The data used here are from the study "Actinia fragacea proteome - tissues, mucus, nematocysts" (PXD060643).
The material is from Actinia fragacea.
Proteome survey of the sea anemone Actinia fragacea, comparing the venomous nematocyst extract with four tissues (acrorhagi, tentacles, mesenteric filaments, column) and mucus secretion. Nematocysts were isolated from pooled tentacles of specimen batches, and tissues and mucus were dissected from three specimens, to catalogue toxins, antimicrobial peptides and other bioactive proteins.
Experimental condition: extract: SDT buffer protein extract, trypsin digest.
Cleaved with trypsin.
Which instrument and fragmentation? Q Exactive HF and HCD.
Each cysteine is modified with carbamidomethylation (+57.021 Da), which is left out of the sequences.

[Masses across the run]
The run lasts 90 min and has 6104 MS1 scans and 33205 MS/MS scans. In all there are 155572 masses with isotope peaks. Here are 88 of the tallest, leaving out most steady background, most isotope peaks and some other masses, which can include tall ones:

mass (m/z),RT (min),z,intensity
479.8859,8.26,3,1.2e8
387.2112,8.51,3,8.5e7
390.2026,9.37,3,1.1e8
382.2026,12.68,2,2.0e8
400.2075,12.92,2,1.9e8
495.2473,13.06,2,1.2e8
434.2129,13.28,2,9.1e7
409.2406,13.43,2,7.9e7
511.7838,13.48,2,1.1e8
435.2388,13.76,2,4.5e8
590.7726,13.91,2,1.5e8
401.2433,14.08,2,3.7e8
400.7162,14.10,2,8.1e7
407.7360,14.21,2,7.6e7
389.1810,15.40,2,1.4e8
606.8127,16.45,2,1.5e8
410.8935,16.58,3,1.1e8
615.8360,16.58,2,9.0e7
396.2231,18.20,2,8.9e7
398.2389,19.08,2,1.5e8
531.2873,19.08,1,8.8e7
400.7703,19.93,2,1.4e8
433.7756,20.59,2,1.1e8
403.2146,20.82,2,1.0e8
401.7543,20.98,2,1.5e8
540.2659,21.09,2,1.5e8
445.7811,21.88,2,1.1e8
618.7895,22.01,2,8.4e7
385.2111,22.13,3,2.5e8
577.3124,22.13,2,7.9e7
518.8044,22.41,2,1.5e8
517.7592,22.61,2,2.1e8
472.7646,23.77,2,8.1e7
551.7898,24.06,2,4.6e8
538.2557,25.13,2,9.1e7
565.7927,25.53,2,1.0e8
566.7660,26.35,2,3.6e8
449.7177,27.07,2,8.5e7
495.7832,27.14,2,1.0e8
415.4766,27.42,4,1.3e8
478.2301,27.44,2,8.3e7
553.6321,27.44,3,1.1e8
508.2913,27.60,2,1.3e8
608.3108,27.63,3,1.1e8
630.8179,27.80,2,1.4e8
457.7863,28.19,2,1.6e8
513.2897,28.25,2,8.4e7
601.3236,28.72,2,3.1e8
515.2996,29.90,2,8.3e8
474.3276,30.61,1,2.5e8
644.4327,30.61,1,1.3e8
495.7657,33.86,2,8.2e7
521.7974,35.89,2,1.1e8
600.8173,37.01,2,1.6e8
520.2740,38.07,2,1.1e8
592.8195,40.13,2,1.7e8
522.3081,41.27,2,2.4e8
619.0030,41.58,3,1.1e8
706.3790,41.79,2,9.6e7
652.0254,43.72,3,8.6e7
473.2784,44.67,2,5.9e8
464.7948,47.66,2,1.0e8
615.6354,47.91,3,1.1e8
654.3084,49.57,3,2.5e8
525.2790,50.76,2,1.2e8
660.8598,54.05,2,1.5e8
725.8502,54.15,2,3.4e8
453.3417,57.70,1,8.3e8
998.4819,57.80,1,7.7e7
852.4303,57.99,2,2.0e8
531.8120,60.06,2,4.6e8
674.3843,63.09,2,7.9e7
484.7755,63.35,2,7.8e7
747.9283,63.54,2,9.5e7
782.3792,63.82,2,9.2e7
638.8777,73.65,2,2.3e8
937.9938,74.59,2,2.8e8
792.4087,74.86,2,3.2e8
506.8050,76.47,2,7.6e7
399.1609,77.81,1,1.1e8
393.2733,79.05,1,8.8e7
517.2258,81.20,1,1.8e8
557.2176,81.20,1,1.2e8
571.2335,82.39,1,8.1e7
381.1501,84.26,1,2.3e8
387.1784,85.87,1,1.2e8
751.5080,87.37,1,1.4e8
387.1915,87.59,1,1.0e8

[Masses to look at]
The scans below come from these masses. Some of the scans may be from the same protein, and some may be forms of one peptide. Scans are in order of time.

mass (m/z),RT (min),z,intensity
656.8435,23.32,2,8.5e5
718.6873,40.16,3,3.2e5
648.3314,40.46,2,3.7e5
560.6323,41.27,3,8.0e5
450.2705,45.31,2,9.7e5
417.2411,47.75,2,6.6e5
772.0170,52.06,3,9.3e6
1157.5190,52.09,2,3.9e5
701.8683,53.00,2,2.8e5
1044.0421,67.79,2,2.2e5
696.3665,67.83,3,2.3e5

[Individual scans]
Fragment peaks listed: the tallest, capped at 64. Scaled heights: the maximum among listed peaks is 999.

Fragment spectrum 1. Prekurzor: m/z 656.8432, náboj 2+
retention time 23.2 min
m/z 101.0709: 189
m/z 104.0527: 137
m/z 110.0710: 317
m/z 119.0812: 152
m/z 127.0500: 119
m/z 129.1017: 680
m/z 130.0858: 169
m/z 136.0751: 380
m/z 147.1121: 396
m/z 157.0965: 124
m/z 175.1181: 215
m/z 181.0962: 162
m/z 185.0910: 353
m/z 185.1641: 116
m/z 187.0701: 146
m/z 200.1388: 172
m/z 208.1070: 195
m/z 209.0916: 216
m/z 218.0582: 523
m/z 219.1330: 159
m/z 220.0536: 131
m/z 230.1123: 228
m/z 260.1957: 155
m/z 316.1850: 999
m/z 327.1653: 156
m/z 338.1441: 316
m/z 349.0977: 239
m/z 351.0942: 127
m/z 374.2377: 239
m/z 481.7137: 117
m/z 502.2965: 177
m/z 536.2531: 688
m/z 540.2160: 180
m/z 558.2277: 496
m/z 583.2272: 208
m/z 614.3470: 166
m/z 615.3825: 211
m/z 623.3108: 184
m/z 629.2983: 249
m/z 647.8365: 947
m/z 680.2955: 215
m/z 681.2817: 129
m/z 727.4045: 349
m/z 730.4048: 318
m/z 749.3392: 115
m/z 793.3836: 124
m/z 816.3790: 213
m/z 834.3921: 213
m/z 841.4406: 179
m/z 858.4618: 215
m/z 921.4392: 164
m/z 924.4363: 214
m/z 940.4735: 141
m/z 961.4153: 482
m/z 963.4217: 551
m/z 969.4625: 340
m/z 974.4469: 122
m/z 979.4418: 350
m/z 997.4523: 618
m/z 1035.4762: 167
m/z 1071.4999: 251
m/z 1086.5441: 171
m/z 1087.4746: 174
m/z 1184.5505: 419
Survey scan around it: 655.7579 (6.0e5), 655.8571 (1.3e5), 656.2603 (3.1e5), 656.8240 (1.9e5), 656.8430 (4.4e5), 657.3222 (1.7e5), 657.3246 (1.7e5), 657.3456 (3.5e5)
Ion assignments:
147.1121,y1 +K
260.1957,y2 +L
374.2377,y3 +N
502.2965,y4 +Q
615.3825,y5 +I
730.4048,y6 +D
858.4618,y7 +Q
327.1653,b3 +QPT
129.1017,y1-H2O
130.0858,y1-NH3
841.4406,y7-NH3
208.1070,b2-H2O
209.0916,b2-NH3
680.2955,b6-H2O
681.2817,b6-NH3
793.3836,b7-H2O
921.4392,b8-H2O
1035.4762,b9-H2O
101.0709,a1
647.8365,parent-H2O++
Top hit: QPTQQDIQNLK
Posterior probability: 0.99
Source protein: Toll-interacting protein-like (LOC116294132, A0A6P8HR13, Actinia tenebrosa)

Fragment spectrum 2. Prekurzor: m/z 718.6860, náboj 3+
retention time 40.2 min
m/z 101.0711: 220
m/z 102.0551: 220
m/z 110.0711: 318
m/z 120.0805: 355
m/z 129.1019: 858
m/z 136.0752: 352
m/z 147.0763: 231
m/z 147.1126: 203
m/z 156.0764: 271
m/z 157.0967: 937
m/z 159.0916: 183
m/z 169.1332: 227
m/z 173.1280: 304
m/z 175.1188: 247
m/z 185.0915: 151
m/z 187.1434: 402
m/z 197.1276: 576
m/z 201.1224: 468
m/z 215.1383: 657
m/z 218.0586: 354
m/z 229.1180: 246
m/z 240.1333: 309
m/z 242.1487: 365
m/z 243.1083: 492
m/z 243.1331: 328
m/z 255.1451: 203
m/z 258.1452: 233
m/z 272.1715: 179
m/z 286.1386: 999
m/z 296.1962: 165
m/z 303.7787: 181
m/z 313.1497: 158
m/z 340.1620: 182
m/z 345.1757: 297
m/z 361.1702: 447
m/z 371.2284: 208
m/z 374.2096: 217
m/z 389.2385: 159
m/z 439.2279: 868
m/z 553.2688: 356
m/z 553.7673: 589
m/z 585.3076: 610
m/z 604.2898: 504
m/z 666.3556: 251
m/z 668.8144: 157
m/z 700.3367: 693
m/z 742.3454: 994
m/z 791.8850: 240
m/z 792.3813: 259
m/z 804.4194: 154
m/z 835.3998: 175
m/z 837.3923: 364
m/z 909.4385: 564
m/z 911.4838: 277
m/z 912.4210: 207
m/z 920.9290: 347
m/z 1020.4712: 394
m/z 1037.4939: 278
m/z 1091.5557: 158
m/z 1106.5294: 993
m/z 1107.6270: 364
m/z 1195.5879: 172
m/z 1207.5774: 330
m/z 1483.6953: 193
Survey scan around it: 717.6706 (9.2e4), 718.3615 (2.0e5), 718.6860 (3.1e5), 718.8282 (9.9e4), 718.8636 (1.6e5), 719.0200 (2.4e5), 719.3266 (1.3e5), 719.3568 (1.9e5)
Ion assignments:
175.1188,y1 +R
272.1715,y2 +P
585.3076,y6
700.3367,y7 +N[Deamidated]
837.3923,y8 +H
1106.5294,y11 +PTA
553.7673,y11++
1207.5774,y12 +T
604.2898,y12++
668.8144,y13++ +E
1483.6953,y14 +F
742.3454,y14++
791.8850,y15++ +V
835.3998,y16++ +S
920.9290,y18++ +GN
215.1383,b2 +IT
371.2284,b4 +VG
255.1451,y2-NH3
912.4210,y18-NH3++
197.1276,b2-H2O
296.1962,b3-H2O
187.1434,a2
129.1019,internal VG-CO
157.0967,internal VG
173.1280,internal TV-CO
201.1224,internal TV
240.1333,internal TVG-H2O
258.1452,internal TVG
102.0551,E immonium
110.0711,H immonium
120.0805,F immonium
792.3813,y15++ 13C
Top hit: ITVGNSVFETPTAHN[Deamidated]GAANPR
Posterior probability: 0.99
Source protein: Toll-interacting protein-like (LOC116294132, A0A6P8HR13, Actinia tenebrosa)

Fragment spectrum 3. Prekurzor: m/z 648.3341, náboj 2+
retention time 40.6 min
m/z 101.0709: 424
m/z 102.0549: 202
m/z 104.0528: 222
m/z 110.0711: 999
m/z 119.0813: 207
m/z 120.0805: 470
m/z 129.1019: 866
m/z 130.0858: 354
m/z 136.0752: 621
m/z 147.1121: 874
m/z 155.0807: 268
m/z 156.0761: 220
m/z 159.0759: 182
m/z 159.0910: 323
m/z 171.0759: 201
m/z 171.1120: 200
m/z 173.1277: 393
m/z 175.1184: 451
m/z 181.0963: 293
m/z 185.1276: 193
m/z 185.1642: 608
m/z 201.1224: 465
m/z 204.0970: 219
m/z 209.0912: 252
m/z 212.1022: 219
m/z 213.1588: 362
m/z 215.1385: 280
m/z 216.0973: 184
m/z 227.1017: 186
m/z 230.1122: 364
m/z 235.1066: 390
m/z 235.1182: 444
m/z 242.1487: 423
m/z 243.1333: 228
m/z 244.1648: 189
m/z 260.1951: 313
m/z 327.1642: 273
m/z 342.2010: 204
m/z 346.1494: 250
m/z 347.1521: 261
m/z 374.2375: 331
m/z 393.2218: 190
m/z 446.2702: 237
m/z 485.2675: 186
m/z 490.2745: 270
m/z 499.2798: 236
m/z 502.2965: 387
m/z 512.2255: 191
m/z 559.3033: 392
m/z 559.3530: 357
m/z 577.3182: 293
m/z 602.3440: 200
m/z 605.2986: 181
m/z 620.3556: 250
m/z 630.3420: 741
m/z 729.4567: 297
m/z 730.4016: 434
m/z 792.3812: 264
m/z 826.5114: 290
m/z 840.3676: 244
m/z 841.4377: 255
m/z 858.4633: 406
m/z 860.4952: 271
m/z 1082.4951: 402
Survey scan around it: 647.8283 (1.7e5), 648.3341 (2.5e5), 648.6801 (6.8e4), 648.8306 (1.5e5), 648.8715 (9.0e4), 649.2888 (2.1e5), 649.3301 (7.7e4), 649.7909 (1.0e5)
Against scan 1, this peptide measures about 17.02 Da lighter. The peaks in common include scan 1's y1, y2, y3, y4, y6 and y7.
Ion assignments:
147.1121,y1 +K
260.1951,y2 +L
374.2375,y3 +N
502.2965,y4 +Q
730.4016,y6 +DI
858.4633,y7 +Q
209.0912,b2 +[Gln->pyro-Glu]-QP
129.1019,y1-H2O
130.0858,y1-NH3
485.2675,y4-NH3
841.4377,y7-NH3
181.0963,a2
101.0709,Q immonium
Top hit: [Gln->pyro-Glu]-QPTQQDIQNLK
Posterior probability: 0.99
Source protein: Toll-interacting protein-like (LOC116294132, A0A6P8HR13, Actinia tenebrosa)

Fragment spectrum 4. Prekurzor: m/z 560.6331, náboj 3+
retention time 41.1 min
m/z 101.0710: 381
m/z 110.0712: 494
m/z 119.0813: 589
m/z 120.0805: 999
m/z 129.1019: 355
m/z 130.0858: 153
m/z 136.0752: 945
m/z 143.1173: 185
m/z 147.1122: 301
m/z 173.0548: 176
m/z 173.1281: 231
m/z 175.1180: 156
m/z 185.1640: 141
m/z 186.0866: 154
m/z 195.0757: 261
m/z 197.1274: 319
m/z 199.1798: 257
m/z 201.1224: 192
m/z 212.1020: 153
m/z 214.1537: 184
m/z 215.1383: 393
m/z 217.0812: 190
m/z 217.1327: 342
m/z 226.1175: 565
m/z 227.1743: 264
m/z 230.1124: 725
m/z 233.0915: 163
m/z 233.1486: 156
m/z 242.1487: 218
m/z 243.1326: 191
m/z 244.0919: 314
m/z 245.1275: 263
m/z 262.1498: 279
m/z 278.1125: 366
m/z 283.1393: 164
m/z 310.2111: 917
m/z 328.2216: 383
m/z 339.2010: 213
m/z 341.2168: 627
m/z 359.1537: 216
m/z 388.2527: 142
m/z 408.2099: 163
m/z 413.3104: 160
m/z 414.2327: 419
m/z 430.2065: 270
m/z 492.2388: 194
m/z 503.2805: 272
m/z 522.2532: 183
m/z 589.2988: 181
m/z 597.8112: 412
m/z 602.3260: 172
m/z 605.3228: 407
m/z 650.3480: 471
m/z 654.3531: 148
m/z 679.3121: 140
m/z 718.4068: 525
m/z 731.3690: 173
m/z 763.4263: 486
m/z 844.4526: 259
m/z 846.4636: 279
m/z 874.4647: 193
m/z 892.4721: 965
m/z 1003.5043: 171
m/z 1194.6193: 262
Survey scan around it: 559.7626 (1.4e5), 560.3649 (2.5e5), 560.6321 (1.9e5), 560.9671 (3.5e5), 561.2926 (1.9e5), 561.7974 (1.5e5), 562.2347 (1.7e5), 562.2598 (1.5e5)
Ion assignments:
175.1180,y1 +R
262.1498,y2 +S
492.2388,y4 +TE
605.3228,y5 +I
718.4068,y6 +L
846.4636,y7 +Q
1194.6193,y10 +PNH
597.8112,y10++
654.3531,y11++ +I
245.1275,b2 +FP
589.2988,y10-NH3++
217.1327,a2
310.2111,internal LIT-H2O
328.2216,internal LIT
339.2010,internal PQI
101.0710,Q immonium
110.0712,H immonium
120.0805,F immonium
Top hit: FPQIPNHQLITESR
Posterior probability: 0.99
Source protein: Isoaspartyl peptidase/L-asparaginase-like isoform X1 (LOC116297748, A0A6P8I302, Actinia tenebrosa)

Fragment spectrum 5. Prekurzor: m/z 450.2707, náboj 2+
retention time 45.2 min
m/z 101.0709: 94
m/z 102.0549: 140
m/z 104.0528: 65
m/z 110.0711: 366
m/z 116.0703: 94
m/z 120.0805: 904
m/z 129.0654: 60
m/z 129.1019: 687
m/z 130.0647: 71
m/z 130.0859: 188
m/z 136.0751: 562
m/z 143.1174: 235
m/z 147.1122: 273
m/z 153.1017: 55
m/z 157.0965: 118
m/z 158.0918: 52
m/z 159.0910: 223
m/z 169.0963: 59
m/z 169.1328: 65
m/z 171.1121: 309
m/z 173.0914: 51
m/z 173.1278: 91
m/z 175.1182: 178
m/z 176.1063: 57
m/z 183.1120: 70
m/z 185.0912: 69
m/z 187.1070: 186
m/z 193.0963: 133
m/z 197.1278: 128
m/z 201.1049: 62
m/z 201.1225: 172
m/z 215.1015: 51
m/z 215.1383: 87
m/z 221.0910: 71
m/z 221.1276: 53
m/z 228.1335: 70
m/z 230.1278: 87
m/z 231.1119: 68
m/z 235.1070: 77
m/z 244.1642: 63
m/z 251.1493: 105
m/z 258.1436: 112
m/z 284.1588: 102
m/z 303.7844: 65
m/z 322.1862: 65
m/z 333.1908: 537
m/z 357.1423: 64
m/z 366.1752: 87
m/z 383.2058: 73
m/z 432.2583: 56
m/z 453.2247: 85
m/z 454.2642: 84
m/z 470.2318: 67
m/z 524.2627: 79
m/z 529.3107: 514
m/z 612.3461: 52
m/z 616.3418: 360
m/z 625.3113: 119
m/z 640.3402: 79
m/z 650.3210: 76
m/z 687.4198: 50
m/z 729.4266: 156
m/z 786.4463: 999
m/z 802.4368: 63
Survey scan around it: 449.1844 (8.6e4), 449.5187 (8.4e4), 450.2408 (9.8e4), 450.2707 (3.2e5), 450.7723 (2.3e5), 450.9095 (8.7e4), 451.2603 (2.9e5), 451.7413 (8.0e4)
Ion assignments:
147.1122,y1 +K
333.1908,y2 +W
432.2583,y3 +V
529.3107,y4 +P
616.3418,y5 +S
729.4266,y6 +L
786.4463,y7 +G
171.1121,b2 +IG
129.1019,y1-H2O
130.0859,y1-NH3
153.1017,b2-H2O
143.1174,a2
258.1436,internal GLS
284.1588,internal SPV
383.2058,internal PVW
159.0910,W immonium
Top hit: IGLSPVWK
Posterior probability: 0.99
Source protein: V-type proton ATPase subunit C (LOC116298391, A0A6P8I469, Actinia tenebrosa)

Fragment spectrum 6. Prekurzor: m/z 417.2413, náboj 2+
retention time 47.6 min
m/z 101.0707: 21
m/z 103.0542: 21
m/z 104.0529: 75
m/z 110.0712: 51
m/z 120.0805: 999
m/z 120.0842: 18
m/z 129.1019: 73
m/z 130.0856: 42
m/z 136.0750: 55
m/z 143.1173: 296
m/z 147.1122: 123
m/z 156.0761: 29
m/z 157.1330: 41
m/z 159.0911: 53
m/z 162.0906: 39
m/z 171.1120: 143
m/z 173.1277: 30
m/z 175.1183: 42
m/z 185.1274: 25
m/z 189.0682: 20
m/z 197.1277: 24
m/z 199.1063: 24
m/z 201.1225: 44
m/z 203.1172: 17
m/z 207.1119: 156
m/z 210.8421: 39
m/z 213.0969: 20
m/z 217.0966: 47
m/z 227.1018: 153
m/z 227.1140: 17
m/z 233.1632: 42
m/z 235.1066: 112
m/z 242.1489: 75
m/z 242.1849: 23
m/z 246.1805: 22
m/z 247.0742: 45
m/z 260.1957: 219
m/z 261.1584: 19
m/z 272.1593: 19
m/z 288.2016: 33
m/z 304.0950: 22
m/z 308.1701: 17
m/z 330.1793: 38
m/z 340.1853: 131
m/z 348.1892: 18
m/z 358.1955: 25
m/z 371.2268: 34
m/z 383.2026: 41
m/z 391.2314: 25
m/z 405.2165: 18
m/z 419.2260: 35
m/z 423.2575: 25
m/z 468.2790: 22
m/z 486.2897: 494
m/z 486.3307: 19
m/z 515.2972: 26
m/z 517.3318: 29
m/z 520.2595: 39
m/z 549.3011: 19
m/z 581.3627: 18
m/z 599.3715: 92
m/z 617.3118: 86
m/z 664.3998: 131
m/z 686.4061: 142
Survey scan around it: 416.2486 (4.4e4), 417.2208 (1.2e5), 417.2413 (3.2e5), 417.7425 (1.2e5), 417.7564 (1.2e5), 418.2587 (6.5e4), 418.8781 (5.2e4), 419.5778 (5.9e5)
Ion assignments:
147.1122,y1 +K
260.1957,y2 +L
486.2897,y4 +PE
599.3715,y5 +I
686.4061,y6 +S
235.1066,b2 +FS
348.1892,b3 +I
129.1019,y1-H2O
130.0856,y1-NH3
242.1849,y2-H2O
371.2268,y3-H2O
468.2790,y4-H2O
581.3627,y5-H2O
217.0966,b2-H2O
330.1793,b3-H2O
207.1119,a2
173.1277,internal SI-CO
199.1063,internal PE-CO
201.1225,internal SI
227.1018,internal PE
340.1853,internal IPE
120.0805,F immonium
Top hit: FSIPELK
Posterior probability: 0.98
Source protein: V-type proton ATPase subunit C (LOC116298391, A0A6P8I469, Actinia tenebrosa)

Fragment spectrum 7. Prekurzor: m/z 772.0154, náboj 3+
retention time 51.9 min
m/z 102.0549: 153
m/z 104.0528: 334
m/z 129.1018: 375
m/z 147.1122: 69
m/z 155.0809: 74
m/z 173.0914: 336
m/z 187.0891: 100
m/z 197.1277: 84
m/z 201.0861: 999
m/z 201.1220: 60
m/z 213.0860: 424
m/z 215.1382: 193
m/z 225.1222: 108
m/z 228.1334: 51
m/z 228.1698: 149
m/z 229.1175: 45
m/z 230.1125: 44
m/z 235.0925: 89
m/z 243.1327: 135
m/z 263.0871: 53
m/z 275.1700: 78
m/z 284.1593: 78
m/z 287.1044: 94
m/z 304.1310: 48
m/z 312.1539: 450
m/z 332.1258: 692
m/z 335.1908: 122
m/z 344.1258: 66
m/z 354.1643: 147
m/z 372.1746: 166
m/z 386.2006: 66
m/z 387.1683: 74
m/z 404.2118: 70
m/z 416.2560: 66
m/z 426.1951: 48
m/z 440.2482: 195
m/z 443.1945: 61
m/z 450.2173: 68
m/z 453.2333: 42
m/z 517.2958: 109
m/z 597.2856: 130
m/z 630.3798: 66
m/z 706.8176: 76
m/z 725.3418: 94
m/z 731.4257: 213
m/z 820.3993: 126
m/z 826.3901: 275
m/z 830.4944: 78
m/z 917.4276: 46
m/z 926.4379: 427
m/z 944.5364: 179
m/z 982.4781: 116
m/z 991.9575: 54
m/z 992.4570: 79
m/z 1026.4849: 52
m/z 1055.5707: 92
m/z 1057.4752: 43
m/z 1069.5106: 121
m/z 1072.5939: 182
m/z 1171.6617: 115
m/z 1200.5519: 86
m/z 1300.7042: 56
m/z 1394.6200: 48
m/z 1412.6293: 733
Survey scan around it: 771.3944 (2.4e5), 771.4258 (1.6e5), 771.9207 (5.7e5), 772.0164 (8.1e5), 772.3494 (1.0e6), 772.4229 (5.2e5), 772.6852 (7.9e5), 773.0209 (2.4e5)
Ion assignments:
147.1122,y1 +K
335.1908,y3 +ST
450.2173,y4 +D
597.2856,y5 +F
725.3418,y6 +Q
826.3901,y7 +T
982.4781,y9 +GV
1069.5106,y10 +S
1200.5519,y11 +M
1412.6293,y13 +PD
706.8176,y13++
820.3993,y15++ +VK
926.4379,y17++ +PD
991.9575,y18++ +M
1057.4752,y19++ +M
201.0861,b2 +AE
332.1258,b3 +M
129.1018,y1-H2O
1394.6200,y13-H2O
917.4276,y17-H2O++
443.1945,b8-NH3++
173.0914,a2
304.1310,a3
201.1220,internal VT
213.0860,internal PD
228.1698,internal VK
230.1125,internal TQ
235.0925,internal MM-CO
263.0871,internal MM
312.1539,internal PDV
344.1258,internal MPD
386.2006,internal GVTQ
440.2482,internal PDVK
102.0549,E immonium
104.0528,M immonium
992.4570,y18++ 13C
Top hit: AEMMPDVKPDMSGVTQFDSTK
Posterior probability: 0.99
Source protein: Microtubule-associated protein futsch-like (LOC116298974, A0A6P8ICI1, Actinia tenebrosa)

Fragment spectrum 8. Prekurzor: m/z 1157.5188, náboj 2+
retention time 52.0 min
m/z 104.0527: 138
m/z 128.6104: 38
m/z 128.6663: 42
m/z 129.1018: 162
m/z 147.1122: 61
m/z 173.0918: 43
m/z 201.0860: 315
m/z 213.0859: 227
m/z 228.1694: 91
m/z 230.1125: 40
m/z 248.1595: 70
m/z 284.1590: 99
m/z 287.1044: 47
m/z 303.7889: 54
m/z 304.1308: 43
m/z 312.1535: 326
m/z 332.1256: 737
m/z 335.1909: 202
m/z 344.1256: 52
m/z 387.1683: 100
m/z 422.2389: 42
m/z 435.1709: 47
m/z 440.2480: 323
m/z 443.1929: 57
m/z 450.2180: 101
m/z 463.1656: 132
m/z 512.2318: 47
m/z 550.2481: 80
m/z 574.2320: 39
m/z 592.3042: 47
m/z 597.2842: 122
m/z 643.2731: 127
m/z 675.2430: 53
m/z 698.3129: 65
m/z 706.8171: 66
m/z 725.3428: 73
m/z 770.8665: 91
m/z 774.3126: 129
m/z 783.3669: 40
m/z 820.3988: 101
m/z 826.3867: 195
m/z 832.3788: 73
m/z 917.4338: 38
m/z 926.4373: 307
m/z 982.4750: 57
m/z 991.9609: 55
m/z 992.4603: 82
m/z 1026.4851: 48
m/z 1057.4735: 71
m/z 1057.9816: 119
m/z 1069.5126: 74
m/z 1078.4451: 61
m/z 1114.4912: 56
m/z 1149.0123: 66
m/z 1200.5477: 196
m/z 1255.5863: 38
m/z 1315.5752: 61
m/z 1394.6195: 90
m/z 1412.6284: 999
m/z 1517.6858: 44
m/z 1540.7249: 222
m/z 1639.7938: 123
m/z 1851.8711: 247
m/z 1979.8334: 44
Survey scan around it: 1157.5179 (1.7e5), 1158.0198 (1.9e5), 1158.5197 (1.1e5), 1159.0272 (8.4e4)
The same neutral mass as scan 7, at another charge and at about the same time. Shared peaks include scan 7's y10, y11, y13, y13++, y15++, y17++, y18++ and y19++.
Ion assignments:
147.1122,y1 +K
248.1595,y2 +T
335.1909,y3 +S
450.2180,y4 +D
597.2842,y5 +F
725.3428,y6 +Q
826.3867,y7 +T
982.4750,y9 +GV
1069.5126,y10 +S
1200.5477,y11 +M
1315.5752,y12 +D
1412.6284,y13 +P
706.8171,y13++
1540.7249,y14 +K
770.8665,y14++
1639.7938,y15 +V
820.3988,y15++
1851.8711,y17 +PD
926.4373,y17++
991.9609,y18++ +M
1057.4735,y19++ +M
201.0860,b2 +AE
332.1256,b3 +M
463.1656,b4 +M
675.2430,b6 +PD
774.3126,b7 +V
1114.4912,b10 +KPD
1979.8334,b18
129.1018,y1-H2O
1394.6195,y13-H2O
917.4338,y17-H2O++
173.0918,a2
304.1308,a3
435.1709,a4
1149.0123,parent-NH3++
213.0859,internal PD
228.1694,internal VK
230.1125,internal TQ
312.1535,internal PDV
344.1256,internal MPD
440.2480,internal PDVK
443.1929,internal MPDV
104.0527,M immonium
992.4603,y18++ 13C
1057.9816,y19++ 13C
Top hit: AEMMPDVKPDMSGVTQFDSTK
Posterior probability: 0.99
Source protein: Microtubule-associated protein futsch-like (LOC116298974, A0A6P8ICI1, Actinia tenebrosa)

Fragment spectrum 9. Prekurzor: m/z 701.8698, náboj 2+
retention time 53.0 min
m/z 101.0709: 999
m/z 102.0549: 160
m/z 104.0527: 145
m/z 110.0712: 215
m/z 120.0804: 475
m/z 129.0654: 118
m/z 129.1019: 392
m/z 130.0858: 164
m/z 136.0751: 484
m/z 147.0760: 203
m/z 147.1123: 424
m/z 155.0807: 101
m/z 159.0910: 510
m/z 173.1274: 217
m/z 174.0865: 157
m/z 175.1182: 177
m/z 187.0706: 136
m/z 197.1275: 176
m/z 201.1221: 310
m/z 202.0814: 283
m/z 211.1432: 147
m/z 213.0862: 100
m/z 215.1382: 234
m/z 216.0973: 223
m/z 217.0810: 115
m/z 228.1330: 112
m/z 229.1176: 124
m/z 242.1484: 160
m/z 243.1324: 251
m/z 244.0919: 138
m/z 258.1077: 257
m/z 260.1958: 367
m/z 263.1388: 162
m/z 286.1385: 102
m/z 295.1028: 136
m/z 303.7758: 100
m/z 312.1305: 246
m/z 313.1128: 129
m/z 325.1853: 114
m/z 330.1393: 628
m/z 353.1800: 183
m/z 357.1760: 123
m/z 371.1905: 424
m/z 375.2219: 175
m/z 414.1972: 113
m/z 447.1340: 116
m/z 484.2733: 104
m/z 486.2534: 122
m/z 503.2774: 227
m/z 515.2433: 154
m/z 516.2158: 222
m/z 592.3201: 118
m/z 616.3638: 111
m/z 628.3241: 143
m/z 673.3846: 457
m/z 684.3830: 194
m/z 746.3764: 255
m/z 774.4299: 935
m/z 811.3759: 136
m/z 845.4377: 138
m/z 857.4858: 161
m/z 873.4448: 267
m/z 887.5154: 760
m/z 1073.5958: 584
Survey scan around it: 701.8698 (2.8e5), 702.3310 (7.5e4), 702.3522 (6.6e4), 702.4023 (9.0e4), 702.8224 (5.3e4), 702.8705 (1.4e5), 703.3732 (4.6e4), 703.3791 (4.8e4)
Ion assignments:
147.1123,y1 +K
260.1958,y2 +I
375.2219,y3 +D
503.2774,y4 +Q
616.3638,y5 +I
673.3846,y6 +G
774.4299,y7 +T
887.5154,y8 +L
1073.5958,y9 +W
202.0814,b2 +NS
330.1393,b3 +Q
516.2158,b4 +W
129.1019,y1-H2O
130.0858,y1-NH3
486.2534,y4-NH3
592.3201,y10-H2O++
312.1305,b3-H2O
313.1128,b3-NH3
174.0865,a2
197.1275,internal LT-H2O
201.1221,internal DI-CO
215.1382,internal LT
216.0973,internal SQ
229.1176,internal DI
242.1484,internal IQ
244.0919,internal QD
357.1760,internal IQD
414.1972,internal GIQD
101.0709,Q immonium
159.0910,W immonium
Top hit: NSQWLTGIQDIK
Posterior probability: 0.99
Source protein: LOW QUALITY PROTEIN: uncharacterized protein LOC116304999 (LOC116304999, A0A6P8IXM8, Actinia tenebrosa)

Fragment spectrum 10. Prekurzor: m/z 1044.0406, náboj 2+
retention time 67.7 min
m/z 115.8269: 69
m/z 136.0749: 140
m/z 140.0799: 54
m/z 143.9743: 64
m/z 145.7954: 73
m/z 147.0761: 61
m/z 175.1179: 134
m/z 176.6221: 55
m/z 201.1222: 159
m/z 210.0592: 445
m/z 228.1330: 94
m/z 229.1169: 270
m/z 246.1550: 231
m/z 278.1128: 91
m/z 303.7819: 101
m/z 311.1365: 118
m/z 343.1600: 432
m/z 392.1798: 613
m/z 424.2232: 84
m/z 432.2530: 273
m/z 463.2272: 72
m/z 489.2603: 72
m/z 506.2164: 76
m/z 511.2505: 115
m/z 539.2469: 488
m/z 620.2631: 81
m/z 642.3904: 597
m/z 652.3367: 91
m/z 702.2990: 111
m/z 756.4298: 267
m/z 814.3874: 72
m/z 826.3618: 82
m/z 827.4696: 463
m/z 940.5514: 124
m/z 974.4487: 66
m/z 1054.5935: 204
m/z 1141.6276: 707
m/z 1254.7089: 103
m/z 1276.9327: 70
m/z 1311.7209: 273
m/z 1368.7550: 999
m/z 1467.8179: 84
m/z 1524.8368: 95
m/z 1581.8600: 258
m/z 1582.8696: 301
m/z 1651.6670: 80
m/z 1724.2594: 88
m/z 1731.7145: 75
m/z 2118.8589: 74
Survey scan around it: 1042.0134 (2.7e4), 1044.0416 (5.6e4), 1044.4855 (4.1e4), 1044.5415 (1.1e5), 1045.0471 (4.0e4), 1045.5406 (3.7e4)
Ion assignments:
175.1179,y1 +R
246.1550,y2 +A
432.2530,y4 +SV
642.3904,y6 +PI
756.4298,y7 +N
827.4696,y8 +A
940.5514,y9 +I
1054.5935,y10 +N
1141.6276,y11 +S
1254.7089,y12 +I
1311.7209,y13 +G
1368.7550,y14 +G
1467.8179,y15 +V
1524.8368,y16 +G
1581.8600,y17 +G
229.1169,b2 +DL
343.1600,b3 +N
506.2164,b4 +Y
620.2631,b6 +GG
702.2990,b7-NH3
201.1222,a2
228.1330,internal LN
278.1128,internal NY
136.0749,Y immonium
1582.8696,y17 13C
Top hit: DLNYGGVGGISNIANPISVAR
Posterior probability: 0.99
Source protein: Isoaspartyl peptidase/L-asparaginase-like isoform X1 (LOC116297748, A0A6P8I302, Actinia tenebrosa)

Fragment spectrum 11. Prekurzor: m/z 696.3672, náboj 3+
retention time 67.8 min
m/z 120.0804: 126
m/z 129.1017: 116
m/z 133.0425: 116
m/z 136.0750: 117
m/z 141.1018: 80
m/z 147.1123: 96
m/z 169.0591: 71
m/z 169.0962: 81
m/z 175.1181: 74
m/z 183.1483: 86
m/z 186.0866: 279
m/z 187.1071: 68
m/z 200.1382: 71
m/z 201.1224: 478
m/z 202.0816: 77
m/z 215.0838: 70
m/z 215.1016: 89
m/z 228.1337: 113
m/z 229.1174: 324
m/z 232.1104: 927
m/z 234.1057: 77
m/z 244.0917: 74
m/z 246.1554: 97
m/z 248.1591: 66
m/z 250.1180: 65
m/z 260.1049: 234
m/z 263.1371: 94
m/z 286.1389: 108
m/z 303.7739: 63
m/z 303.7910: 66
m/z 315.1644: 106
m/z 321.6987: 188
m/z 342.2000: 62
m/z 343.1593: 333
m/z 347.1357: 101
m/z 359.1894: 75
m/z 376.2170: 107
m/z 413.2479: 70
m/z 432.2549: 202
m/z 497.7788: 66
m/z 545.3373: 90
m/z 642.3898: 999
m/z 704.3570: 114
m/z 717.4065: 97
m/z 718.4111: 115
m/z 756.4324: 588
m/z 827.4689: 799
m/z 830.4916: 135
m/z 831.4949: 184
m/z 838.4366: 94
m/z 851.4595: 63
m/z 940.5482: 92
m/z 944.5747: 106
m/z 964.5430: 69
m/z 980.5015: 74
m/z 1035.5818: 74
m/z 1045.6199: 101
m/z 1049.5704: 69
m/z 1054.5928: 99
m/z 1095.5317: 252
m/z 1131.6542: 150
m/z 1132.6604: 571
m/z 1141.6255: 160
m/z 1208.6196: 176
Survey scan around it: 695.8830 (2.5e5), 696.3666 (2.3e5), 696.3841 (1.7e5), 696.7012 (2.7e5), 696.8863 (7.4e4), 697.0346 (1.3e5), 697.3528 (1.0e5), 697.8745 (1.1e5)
The same neutral mass as scan 10, at another charge and at about the same time. Shared peaks include that scan's y2, y4, y6, y7, y8, y9, y10 and y11.
Ion assignments:
175.1181,y1 +R
246.1554,y2 +A
432.2549,y4 +SV
545.3373,y5 +I
642.3898,y6 +P
321.6987,y6++
756.4324,y7 +N
827.4689,y8 +A
940.5482,y9 +I
1054.5928,y10 +N
1141.6255,y11 +S
229.1174,b2 +DL
343.1593,b3 +N
201.1224,a2
315.1644,a3
169.0962,internal SV-H2O
186.0866,internal AN
187.1071,internal SV
200.1382,internal LN-CO
202.0816,internal SN
228.1337,internal LN
136.0750,Y immonium
Top hit: DLNYGGVGGISNIANPISVAR
Posterior probability: 0.99
Source protein: Isoaspartyl peptidase/L-asparaginase-like isoform X1 (LOC116297748, A0A6P8I302, Actinia tenebrosa)

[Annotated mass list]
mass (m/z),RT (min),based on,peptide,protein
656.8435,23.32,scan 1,QPTQQDIQNLK,Toll-interacting protein-like (A0A6P8HR13)
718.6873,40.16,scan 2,ITVGNSVFETPTAHN[Deamidated]GAANPR,Toll-interacting protein-like (A0A6P8HR13)
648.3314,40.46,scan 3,[Gln->pyro-Glu]-QPTQQDIQNLK,Toll-interacting protein-like (A0A6P8HR13)
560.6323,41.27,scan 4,FPQIPNHQLITESR,Isoaspartyl peptidase/L-asparaginase-like isoform X1 (A0A6P8I302)
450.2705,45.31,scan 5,IGLSPVWK,V-type proton ATPase subunit C (A0A6P8I469)
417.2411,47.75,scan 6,FSIPELK,V-type proton ATPase subunit C (A0A6P8I469)
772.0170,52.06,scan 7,AEMMPDVKPDMSGVTQFDSTK,Microtubule-associated protein futsch-like (A0A6P8ICI1)
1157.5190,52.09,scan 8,AEMMPDVKPDMSGVTQFDSTK,Microtubule-associated protein futsch-like (A0A6P8ICI1)
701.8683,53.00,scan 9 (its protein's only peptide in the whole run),NSQWLTGIQDIK,LOW QUALITY PROTEIN: uncharacterized protein LOC116304999 (A0A6P8IXM8) (rests on one peptide)
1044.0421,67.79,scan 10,DLNYGGVGGISNIANPISVAR,Isoaspartyl peptidase/L-asparaginase-like isoform X1 (A0A6P8I302)
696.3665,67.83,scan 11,DLNYGGVGGISNIANPISVAR,Isoaspartyl peptidase/L-asparaginase-like isoform X1 (A0A6P8I302)

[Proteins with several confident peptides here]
- Scans 1, 2 and 3: 2 peptides of Toll-interacting protein-like (LOC116294132, A0A6P8HR13, Actinia tenebrosa). These scans cover residues 93-113 and 238-248 of its 290 residues.
- Scans 4, 10 and 11: 2 peptides of Isoaspartyl peptidase/L-asparaginase-like isoform X1 (LOC116297748, A0A6P8I302, Actinia tenebrosa). These scans cover residues 94-114 and 139-152 of its 423 residues.
- Scans 5 and 6: 2 peptides of V-type proton ATPase subunit C (LOC116298391, A0A6P8I469, Actinia tenebrosa). These scans cover residues 27-41 of its 442 residues.